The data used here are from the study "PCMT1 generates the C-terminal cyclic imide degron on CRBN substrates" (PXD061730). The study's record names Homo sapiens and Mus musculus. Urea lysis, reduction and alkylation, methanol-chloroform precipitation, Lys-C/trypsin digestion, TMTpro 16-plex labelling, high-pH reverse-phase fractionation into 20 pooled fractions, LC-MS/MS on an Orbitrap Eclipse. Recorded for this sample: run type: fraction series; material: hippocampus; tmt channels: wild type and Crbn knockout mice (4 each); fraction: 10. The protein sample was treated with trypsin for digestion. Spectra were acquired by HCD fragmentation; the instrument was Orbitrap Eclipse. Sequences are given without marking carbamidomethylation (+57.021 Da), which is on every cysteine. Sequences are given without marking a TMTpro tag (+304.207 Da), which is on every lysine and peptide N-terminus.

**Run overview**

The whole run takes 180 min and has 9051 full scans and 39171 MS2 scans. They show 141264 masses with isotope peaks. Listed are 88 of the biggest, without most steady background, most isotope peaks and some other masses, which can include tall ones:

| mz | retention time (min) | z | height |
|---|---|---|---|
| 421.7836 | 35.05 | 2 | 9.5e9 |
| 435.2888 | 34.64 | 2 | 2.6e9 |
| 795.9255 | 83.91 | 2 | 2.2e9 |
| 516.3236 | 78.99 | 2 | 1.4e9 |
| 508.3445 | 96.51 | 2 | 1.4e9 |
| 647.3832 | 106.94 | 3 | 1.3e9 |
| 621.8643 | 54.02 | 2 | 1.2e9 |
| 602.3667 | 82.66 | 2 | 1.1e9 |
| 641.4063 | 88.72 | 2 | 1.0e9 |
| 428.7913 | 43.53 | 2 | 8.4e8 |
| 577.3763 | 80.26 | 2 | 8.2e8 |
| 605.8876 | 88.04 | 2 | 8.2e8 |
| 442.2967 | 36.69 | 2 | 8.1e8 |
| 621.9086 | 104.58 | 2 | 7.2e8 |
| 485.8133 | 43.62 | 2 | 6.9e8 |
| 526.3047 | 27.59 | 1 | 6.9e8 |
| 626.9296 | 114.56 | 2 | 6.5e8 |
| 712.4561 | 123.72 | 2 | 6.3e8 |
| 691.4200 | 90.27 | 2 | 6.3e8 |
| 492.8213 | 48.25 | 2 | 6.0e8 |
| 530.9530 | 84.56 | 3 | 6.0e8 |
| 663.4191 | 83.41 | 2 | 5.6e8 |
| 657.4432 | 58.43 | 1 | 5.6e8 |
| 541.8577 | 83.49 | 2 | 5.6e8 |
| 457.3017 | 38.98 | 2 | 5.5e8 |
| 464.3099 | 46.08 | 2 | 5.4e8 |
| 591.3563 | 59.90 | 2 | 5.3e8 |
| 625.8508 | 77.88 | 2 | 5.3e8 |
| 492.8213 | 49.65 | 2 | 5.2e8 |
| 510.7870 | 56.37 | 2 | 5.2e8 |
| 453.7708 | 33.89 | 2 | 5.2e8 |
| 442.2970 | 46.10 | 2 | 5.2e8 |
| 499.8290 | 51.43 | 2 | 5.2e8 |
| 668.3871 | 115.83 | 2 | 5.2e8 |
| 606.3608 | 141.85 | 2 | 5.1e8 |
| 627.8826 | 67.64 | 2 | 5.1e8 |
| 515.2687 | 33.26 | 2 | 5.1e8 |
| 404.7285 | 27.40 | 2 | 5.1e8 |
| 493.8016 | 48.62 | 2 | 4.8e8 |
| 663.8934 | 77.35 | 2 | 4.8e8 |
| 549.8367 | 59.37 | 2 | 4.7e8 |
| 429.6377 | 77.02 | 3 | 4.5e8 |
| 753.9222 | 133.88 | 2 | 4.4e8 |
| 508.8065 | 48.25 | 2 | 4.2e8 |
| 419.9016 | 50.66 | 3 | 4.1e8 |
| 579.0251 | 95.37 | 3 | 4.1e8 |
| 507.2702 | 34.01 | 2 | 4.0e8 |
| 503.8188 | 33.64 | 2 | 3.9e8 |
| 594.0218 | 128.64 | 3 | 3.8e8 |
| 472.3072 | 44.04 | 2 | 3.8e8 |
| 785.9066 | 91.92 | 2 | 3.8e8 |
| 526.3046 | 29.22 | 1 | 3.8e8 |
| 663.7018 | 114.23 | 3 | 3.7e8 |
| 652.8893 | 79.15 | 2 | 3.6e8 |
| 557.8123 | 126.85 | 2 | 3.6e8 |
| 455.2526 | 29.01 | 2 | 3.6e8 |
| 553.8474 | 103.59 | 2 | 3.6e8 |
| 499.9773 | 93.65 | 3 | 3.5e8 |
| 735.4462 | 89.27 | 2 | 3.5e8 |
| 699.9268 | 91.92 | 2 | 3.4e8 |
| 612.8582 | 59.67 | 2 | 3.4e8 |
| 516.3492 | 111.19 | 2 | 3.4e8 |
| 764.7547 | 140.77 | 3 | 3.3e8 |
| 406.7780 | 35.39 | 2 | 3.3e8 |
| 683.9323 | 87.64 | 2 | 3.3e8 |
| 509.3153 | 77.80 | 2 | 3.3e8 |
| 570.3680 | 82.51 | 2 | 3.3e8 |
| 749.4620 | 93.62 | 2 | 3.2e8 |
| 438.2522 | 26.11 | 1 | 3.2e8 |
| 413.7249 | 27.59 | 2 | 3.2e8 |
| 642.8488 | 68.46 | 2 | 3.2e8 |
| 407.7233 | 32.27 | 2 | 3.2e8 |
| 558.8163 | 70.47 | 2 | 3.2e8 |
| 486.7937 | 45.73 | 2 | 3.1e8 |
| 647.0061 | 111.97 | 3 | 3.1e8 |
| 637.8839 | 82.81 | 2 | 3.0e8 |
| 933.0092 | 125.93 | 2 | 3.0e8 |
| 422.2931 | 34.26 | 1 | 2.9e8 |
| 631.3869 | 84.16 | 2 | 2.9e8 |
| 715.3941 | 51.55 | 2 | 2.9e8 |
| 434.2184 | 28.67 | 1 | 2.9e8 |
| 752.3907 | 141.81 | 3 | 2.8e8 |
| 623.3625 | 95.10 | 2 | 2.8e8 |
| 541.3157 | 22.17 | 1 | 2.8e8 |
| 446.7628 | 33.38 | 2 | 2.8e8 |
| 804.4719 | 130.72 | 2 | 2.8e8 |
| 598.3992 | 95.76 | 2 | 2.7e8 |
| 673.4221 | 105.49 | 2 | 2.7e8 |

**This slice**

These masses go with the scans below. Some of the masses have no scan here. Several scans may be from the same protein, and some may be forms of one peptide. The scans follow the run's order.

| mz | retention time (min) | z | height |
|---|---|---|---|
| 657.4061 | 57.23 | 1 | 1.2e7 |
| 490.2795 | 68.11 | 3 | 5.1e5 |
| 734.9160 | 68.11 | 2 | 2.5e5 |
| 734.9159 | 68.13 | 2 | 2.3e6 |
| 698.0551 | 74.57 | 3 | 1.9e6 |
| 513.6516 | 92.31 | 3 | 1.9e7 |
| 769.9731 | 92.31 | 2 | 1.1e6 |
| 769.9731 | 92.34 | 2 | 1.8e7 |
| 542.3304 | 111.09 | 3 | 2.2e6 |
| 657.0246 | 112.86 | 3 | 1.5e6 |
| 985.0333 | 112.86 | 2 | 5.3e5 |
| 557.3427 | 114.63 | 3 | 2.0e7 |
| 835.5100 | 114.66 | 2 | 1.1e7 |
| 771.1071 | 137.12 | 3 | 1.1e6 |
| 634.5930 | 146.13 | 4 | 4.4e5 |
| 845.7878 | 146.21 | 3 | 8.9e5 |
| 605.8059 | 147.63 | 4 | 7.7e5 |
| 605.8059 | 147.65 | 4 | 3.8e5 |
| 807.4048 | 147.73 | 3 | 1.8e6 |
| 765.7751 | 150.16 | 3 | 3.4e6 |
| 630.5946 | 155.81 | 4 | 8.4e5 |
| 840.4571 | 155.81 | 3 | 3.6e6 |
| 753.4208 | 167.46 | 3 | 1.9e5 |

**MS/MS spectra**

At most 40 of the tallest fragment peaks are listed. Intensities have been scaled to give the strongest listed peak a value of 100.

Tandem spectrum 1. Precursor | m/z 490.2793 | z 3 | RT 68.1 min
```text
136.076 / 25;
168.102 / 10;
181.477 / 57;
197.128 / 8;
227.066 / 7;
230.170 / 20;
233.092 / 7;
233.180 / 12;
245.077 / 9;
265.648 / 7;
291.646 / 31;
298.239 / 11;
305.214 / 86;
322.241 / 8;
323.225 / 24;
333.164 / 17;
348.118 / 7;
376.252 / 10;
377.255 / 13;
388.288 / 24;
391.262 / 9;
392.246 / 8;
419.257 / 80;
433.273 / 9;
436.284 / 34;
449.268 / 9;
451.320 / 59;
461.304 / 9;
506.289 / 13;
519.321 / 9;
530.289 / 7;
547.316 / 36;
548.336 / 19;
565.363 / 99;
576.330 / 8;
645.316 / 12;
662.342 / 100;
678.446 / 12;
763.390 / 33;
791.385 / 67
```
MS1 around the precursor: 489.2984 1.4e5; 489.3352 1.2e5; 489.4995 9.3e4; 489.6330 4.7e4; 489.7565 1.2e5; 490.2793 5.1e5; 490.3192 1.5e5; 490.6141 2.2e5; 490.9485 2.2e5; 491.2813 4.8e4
Best match: NQDEINK
Reliability: confident, 99%
From: TFG protein (Tfg, Q9Z1A1)
Fragment ions: y1+ +K at 451.32; y2+ +N at 565.36; y3+ +I at 678.45; b1+ +N at 419.26; b2+ +Q at 547.32; b3+ +D at 662.34; b4+ +E at 791.39; y2-NH3+ at 548.34; b2-NH3+ at 530.29; b3-NH3+ at 645.32; a1+ at 391.26; a2+ at 519.32; a4+ at 763.39; DE-H2O internal at 227.07; DE internal at 245.08; cleaved tag at 305.21

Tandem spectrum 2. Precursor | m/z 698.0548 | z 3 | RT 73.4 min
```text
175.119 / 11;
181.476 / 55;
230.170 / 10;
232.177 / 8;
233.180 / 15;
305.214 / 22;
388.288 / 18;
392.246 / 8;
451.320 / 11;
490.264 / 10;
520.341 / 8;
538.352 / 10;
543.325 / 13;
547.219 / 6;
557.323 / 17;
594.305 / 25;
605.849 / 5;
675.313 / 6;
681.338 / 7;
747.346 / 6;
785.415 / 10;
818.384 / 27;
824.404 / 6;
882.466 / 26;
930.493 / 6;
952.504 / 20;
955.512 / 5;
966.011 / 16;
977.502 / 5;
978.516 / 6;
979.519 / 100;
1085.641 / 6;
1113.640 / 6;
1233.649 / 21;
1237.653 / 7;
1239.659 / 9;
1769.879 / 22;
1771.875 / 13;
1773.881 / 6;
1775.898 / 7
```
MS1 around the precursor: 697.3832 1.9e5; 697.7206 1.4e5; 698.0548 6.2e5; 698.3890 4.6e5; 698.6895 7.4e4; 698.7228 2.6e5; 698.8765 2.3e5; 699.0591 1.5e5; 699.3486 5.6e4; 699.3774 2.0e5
Best match: SSDSKPPSCSK
Reliability: confident, 99%
From: Rho GTPase-activating protein 26 (Arhgap26, Q6ZQ82)
Fragment ions: y1+ +K at 451.32; y2+ +S at 538.35; y4+ +SC at 785.42; y5+ +P at 882.47; y6+ +P at 979.52; y6++ at 490.26; b1+ +S at 392.25; b3+ +SD at 594.31; b4+ +S at 681.34; b5+ +K at 1113.64; b5++ at 557.32; b6++ +P at 605.85; y2-H2O+ at 520.34; a5+ at 1085.64; cleaved tag at 305.21

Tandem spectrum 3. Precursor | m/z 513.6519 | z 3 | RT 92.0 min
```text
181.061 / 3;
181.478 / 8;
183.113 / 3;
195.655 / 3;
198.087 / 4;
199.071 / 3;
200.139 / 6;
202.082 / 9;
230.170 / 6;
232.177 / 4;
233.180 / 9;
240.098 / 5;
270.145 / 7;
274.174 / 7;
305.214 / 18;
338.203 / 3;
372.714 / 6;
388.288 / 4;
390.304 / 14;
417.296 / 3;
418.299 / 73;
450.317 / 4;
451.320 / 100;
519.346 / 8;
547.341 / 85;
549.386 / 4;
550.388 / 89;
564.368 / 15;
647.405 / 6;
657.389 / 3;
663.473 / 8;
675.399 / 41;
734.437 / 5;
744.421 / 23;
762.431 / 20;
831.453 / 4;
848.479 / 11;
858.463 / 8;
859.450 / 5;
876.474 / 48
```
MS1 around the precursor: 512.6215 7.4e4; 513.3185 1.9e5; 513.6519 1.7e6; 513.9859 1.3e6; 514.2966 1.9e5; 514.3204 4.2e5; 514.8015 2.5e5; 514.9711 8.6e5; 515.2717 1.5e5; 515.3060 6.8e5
Best match: LEQSNIVK
Reliability: confident, 99%
From: Peptidyl-prolyl cis-trans isomerase FKBP4 (Fkbp4, P30416)
Fragment ions: y1+ +K at 451.32; y2+ +V at 550.39; y3+ +I at 663.47; b1+ +L at 418.30; b2+ +E at 547.34; b3+ +Q at 675.40; b4+ +S at 762.43; b5+ +N at 876.47; b3-H2O+ at 657.39; b4-H2O+ at 744.42; b5-H2O+ at 858.46; b5-NH3+ at 859.45; a1+ at 390.30; a2+ at 519.35; a3+ at 647.41; a4+ at 734.44; a5+ at 848.48; SN internal at 202.08; cleaved tag at 305.21

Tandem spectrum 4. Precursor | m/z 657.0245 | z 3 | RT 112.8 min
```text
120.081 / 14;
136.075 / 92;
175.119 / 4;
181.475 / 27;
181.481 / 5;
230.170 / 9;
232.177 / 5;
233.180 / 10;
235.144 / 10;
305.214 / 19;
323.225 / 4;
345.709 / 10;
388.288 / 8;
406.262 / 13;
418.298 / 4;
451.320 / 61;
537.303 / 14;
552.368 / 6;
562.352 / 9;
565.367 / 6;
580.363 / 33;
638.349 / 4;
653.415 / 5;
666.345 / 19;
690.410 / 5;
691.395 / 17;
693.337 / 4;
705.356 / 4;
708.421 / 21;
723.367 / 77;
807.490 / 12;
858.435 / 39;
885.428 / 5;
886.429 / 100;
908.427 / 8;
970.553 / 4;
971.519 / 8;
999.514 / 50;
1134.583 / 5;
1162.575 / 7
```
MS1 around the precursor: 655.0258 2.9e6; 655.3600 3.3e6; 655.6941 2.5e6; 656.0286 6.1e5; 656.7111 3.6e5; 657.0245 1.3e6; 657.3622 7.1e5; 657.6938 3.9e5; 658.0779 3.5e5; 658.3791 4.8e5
Best match: TMEGYLYVQEK
Reliability: confident, 99%
From: Rho GTPase-activating protein 26 (Arhgap26, Q6ZQ82) (or a close relative)
Fragment ions: y1+ +K at 451.32; y2+ +E at 580.36; y3+ +Q at 708.42; y4+ +V at 807.49; y5+ +Y at 970.55; b1+ +T at 406.26; b2+ +M at 537.30; b3+ +E at 666.35; b4+ +G at 723.37; b5+ +Y at 886.43; b6+ +L at 999.51; b7+ +Y at 1162.58; y2-H2O+ at 562.35; y3-H2O+ at 690.41; y3-NH3+ at 691.40; y3-H2O++ at 345.71; b4-H2O+ at 705.36; a3+ at 638.35; a5+ at 858.44; a6+ at 971.52; a7+ at 1134.58; Y immonium at 136.08; cleaved tag at 305.21

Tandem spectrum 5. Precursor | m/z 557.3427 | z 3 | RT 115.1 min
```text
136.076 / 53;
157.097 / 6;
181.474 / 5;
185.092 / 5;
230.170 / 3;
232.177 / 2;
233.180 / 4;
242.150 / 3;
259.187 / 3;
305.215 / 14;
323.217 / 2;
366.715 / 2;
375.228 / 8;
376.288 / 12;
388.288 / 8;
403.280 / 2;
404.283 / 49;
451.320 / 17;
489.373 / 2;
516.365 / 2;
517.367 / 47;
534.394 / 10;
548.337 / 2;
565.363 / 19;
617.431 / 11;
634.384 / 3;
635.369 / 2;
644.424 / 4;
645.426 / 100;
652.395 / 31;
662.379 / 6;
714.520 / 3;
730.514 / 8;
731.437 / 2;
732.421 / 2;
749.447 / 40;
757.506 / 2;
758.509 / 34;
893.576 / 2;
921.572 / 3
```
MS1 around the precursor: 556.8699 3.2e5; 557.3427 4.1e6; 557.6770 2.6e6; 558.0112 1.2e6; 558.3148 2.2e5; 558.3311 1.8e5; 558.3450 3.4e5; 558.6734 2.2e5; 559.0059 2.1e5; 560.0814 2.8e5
Best match: VLQLYPSNK
Reliability: confident, 99%
From: Peptidyl-prolyl cis-trans isomerase FKBP4 (Fkbp4, P30416)
Fragment ions: y1+ +K at 451.32; y2+ +N at 565.36; y3+ +S at 652.40; y4+ +P at 749.45; y4++ at 375.23; b1+ +V at 404.28; b2+ +L at 517.37; b3+ +Q at 645.43; b4+ +L at 758.51; b5+ +Y at 921.57; y2-NH3+ at 548.34; y3-H2O+ at 634.38; y3-NH3+ at 635.37; y4-H2O+ at 731.44; y4-NH3+ at 732.42; y4-NH3++ at 366.72; a1+ at 376.29; a2+ at 489.37; a3+ at 617.43; a4+ at 730.51; a5+ at 893.58; PS-CO internal at 157.10; PS internal at 185.09; LQ internal at 242.15; Y immonium at 136.08; cleaved tag at 305.22

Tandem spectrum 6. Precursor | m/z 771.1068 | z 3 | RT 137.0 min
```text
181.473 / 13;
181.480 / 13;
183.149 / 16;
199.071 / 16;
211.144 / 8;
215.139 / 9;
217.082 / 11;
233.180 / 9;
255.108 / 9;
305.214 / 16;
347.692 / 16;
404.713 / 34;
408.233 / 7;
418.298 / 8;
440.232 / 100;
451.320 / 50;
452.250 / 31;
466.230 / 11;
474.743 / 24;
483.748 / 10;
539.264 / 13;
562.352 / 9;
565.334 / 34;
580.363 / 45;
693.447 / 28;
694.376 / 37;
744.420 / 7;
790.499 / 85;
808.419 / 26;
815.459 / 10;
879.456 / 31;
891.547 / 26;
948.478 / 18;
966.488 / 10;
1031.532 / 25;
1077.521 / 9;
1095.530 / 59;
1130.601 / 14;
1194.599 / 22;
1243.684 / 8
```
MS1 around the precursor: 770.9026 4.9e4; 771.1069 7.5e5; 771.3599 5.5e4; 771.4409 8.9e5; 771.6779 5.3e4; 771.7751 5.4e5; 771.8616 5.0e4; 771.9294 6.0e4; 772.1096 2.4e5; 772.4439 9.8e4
Best match: M[Oxidation]IENASEVLITPLEK
Reliability: confident, 99%
From: Rho GTPase-activating protein 26 (Arhgap26, Q6ZQ82)
Fragment ions: y1+ +K at 451.32; y2+ +E at 580.36; y3+ +L at 693.45; y4+ +P at 790.50; y5+ +T at 891.55; b1+ +M[Oxidation] at 452.25; b2+ +I at 565.33; b3+ +E at 694.38; b4+ +N at 808.42; b5+ +A at 879.46; b6+ +S at 966.49; b7+ +E at 1095.53; b8+ +V at 1194.60; y2-H2O+ at 562.35; b4-CH4SO+ at 744.42; b5-CH4SO+ at 815.46; b6-H2O+ at 948.48; b7-CH4SO+ at 1031.53; b7-H2O+ at 1077.52; b8-CH4SO+ at 1130.60; b9-CH4SO+ at 1243.68; PL-CO internal at 183.15; SE-H2O internal at 199.07; PL internal at 211.14; IT internal at 215.14; SE internal at 217.08; cleaved tag at 305.21

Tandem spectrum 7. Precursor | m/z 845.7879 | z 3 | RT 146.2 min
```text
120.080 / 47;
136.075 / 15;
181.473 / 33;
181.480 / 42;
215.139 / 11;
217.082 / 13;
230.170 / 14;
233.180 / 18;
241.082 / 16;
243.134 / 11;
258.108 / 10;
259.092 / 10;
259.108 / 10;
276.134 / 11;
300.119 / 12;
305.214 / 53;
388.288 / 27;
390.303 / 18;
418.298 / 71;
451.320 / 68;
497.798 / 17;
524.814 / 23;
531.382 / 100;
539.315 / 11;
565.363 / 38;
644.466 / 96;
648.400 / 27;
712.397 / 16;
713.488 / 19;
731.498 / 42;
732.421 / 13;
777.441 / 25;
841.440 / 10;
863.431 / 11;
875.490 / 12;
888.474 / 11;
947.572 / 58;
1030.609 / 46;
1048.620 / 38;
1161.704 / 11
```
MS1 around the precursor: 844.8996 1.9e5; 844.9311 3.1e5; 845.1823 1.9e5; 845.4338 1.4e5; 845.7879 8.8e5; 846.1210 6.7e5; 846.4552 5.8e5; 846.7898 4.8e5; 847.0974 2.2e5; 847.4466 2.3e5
Best match: LILSTDTLEEFQEM[Oxidation]NK
Reliability: confident, 99%
From: Ubiquinol-cytochrome c reductase complex assembly factor 2 (Uqcc2, Q9CQY6)
Fragment ions: y1+ +K at 451.32; y2+ +N at 565.36; y3+ +M[Oxidation] at 712.40; y4+ +E at 841.44; b1+ +L at 418.30; b2+ +I at 531.38; b3+ +L at 644.47; b4+ +S at 731.50; b6+ +TD at 947.57; b7+ +T at 1048.62; b8+ +L at 1161.70; y3-CH4SO+ at 648.40; y4-CH4SO+ at 777.44; b4-H2O+ at 713.49; b7-H2O+ at 1030.61; a1+ at 390.30; TL internal at 215.14; TD internal at 217.08; EE-H2O internal at 241.08; LE internal at 243.13; QE internal at 258.11; EE internal at 259.09; FQ internal at 276.13; F immonium at 120.08; cleaved tag at 305.21

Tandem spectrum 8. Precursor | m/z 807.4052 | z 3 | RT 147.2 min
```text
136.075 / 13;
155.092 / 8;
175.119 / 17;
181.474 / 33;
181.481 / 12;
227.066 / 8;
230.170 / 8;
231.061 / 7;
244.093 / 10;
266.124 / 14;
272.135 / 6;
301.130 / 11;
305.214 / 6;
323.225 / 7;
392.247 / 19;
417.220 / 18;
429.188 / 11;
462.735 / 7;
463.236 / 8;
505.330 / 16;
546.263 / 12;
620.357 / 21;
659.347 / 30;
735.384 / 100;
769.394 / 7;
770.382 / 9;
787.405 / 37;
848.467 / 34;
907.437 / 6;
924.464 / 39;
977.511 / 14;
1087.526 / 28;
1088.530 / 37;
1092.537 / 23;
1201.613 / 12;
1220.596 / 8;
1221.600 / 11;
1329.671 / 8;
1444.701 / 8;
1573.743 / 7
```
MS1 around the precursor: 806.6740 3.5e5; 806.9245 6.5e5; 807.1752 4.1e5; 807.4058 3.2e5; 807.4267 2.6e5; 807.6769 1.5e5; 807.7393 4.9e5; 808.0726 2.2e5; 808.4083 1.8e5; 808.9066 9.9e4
Best match: SIDDLEDQLYHQLEQNR
Reliability: confident, 99%
From: Tropomyosin 1, alpha (Tpm1, E9Q452)
Fragment ions: y1+ +R at 175.12; y3+ +QN at 417.22; y4+ +E at 546.26; y5+ +L at 659.35; y6+ +Q at 787.41; y7+ +H at 924.46; y7++ at 462.74; y8+ +Y at 1087.53; b1+ +S at 392.25; b2+ +I at 505.33; b3+ +D at 620.36; b4+ +D at 735.38; b5+ +L at 848.47; b6+ +E at 977.51; b7+ +D at 1092.54; b8+ +Q at 1220.60; y2-NH3+ at 272.14; y6-H2O+ at 769.39; y6-NH3+ at 770.38; y7-NH3+ at 907.44; DD internal at 231.06; DQ internal at 244.09; HQ internal at 266.12; YH internal at 301.13; YHQ internal at 429.19; Y immonium at 136.08; cleaved tag at 305.21; y8+ 13C at 1088.53; b8+ 13C at 1221.60

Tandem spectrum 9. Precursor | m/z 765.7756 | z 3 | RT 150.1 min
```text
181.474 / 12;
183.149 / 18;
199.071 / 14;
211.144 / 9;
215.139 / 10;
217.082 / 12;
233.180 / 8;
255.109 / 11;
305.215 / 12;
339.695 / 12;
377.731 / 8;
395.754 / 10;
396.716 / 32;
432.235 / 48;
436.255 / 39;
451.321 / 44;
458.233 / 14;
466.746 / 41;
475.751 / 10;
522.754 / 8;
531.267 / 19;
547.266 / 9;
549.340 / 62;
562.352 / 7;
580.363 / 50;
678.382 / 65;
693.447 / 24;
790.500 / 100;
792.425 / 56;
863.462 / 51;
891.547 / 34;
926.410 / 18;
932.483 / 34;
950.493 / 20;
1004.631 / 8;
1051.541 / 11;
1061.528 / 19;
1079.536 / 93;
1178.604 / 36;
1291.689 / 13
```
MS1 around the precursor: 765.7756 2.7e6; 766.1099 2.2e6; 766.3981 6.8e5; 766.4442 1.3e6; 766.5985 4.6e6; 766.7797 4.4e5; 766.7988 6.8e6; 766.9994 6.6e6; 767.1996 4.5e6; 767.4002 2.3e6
Against scan 6, this peptide measures about 15.99 Da lighter. The peaks in common include that scan's y1+, y2+, y3+, y4+ and y5+. Shifted by that mass: that scan's b1+ to 436.26, b2+ to 549.34, b3+ to 678.38, b4+ to 792.43, b5+ to 863.46.
Best match: MIENASEVLITPLEK
Reliability: confident, 99%
From: Rho GTPase-activating protein 26 (Arhgap26, Q6ZQ82)
Fragment ions: y1+ +K at 451.32; y2+ +E at 580.36; y3+ +L at 693.45; y4+ +P at 790.50; y4++ at 395.75; y5+ +T at 891.55; y6+ +I at 1004.63; b1+ +M at 436.26; b2+ +I at 549.34; b3+ +E at 678.38; b4+ +N at 792.43; b5+ +A at 863.46; b6+ +S at 950.49; b7+ +E at 1079.54; b8+ +V at 1178.60; b9+ +L at 1291.69; y2-H2O+ at 562.35; b6-H2O+ at 932.48; b7-H2O+ at 1061.53; a7+ at 1051.54; PL-CO internal at 183.15; SE-H2O internal at 199.07; PL internal at 211.14; IT internal at 215.14; SE internal at 217.08; cleaved tag at 305.22

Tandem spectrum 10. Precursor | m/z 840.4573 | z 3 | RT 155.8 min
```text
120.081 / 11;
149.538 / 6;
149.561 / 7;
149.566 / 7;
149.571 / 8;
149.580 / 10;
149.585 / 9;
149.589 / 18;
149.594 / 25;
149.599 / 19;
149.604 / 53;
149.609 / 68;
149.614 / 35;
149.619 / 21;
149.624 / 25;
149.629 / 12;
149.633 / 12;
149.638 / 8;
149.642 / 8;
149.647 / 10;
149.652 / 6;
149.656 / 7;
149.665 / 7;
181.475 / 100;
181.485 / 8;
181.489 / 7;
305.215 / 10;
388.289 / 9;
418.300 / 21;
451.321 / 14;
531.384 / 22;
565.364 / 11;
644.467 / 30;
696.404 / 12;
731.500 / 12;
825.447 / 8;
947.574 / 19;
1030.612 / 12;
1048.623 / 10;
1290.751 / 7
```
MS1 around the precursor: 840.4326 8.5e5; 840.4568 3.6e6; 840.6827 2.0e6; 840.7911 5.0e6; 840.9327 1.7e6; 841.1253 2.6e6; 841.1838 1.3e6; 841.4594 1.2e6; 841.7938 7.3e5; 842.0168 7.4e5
Against scan 7, the neutral mass is about 15.99 Da lighter. The peaks in common include scan 7's b1+, b2+, b3+, b4+, b6+, b7+, y1+ and y2+. Moved by the same mass: scan 7's y3+ to 696.40, y4+ to 825.45.
Best match: LILSTDTLEEFQEMNK
Reliability: confident, 99%
From: Ubiquinol-cytochrome c reductase complex assembly factor 2 (Uqcc2, Q9CQY6)
Fragment ions: y1+ +K at 451.32; y2+ +N at 565.36; y3+ +M at 696.40; y4+ +E at 825.45; b1+ +L at 418.30; b2+ +I at 531.38; b3+ +L at 644.47; b4+ +S at 731.50; b6+ +TD at 947.57; b7+ +T at 1048.62; b9+ +LE at 1290.75; b7-H2O+ at 1030.61; F immonium at 120.08; cleaved tag at 305.22

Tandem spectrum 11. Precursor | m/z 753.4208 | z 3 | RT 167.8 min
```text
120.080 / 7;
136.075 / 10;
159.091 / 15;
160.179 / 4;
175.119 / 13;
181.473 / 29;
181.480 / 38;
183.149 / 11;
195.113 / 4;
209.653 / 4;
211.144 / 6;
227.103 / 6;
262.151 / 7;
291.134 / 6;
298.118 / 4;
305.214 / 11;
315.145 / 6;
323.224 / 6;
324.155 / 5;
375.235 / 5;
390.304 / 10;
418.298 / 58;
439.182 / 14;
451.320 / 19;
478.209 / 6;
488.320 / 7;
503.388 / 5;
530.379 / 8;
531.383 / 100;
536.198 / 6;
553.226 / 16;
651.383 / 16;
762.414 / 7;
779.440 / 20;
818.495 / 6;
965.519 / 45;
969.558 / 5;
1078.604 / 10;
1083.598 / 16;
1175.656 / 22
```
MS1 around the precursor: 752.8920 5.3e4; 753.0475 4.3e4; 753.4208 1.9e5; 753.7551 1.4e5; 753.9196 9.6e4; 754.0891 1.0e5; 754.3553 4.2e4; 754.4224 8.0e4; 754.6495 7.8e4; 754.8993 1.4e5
Best match: LLPPEDNPLWQYLLSR
Reliability: confident, 99%
From: Catechol O-methyltransferase domain-containing protein 1 (Comtd1, Q8BIG7)
Fragment ions: y1+ +R at 175.12; y2+ +S at 262.15; y3+ +L at 375.24; y4+ +L at 488.32; y5+ +Y at 651.38; y6+ +Q at 779.44; y7+ +W at 965.52; y8+ +L at 1078.60; y9+ +P at 1175.66; b1+ +L at 418.30; b2+ +L at 531.38; b6+ at 969.56; b7+ +N at 1083.60; y6-NH3+ at 762.41; a1+ at 390.30; a2+ at 503.39; LP-CO internal at 183.15; PP internal at 195.11; LP internal at 211.14; PE internal at 227.10; WQ internal at 315.15; PPE internal at 324.16; PPED internal at 439.18; WQY internal at 478.21; PPEDN internal at 553.23; Y immonium at 136.08; W immonium at 159.09; cleaved tag at 305.21

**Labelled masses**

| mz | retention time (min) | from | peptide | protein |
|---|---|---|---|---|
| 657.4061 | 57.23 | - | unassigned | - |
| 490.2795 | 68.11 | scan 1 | NQDEINK | Tfg |
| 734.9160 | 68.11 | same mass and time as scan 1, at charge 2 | NQDEINK | Tfg |
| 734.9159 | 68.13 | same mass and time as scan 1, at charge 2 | NQDEINK | Tfg |
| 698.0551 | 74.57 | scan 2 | SSDSKPPSCSK | Arhgap26 |
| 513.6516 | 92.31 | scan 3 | LEQSNIVK | Fkbp4 |
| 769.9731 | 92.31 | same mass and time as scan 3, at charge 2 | LEQSNIVK | Fkbp4 |
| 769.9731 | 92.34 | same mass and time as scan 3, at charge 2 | LEQSNIVK | Fkbp4 |
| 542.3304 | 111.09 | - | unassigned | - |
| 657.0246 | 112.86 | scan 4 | TMEGYLYVQEK | Arhgap26 (or a close relative) |
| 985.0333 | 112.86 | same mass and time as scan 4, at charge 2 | TMEGYLYVQEK | Arhgap26 (or a close relative) |
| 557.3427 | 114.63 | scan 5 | VLQLYPSNK | Fkbp4 |
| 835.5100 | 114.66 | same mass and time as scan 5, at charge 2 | VLQLYPSNK | Fkbp4 |
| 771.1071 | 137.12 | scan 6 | M[Oxidation]IENASEVLITPLEK | Arhgap26 |
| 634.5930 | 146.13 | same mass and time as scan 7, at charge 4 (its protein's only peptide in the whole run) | LILSTDTLEEFQEM[Oxidation]NK | Uqcc2 (rests on one peptide) |
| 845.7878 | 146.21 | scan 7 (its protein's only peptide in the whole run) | LILSTDTLEEFQEM[Oxidation]NK | Uqcc2 (rests on one peptide) |
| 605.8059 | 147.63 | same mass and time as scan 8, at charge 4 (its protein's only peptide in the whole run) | SIDDLEDQLYHQLEQNR | Tpm1 (rests on one peptide) |
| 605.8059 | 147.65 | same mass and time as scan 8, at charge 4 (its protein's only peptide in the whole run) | SIDDLEDQLYHQLEQNR | Tpm1 (rests on one peptide) |
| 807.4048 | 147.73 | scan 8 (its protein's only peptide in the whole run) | SIDDLEDQLYHQLEQNR | Tpm1 (rests on one peptide) |
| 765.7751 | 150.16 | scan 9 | MIENASEVLITPLEK | Arhgap26 |
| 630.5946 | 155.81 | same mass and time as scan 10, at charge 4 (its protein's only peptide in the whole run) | LILSTDTLEEFQEMNK | Uqcc2 (rests on one peptide) |
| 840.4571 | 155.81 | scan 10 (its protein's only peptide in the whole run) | LILSTDTLEEFQEMNK | Uqcc2 (rests on one peptide) |
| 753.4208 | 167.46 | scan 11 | LLPPEDNPLWQYLLSR | Comtd1 |

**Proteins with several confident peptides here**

- Scans 2, 4, 6 and 9: 3 peptides of Rho GTPase-activating protein 26 (Arhgap26, Q6ZQ82). These scans cover residues 104-118, 267-277 and 588-598 of its 814 residues. 1 of the peptides could also come from a close relative.
- Scans 3 and 5: 2 peptides of Peptidyl-prolyl cis-trans isomerase FKBP4 (Fkbp4, P30416). These scans cover residues 267-274 and 379-387 of its 458 residues.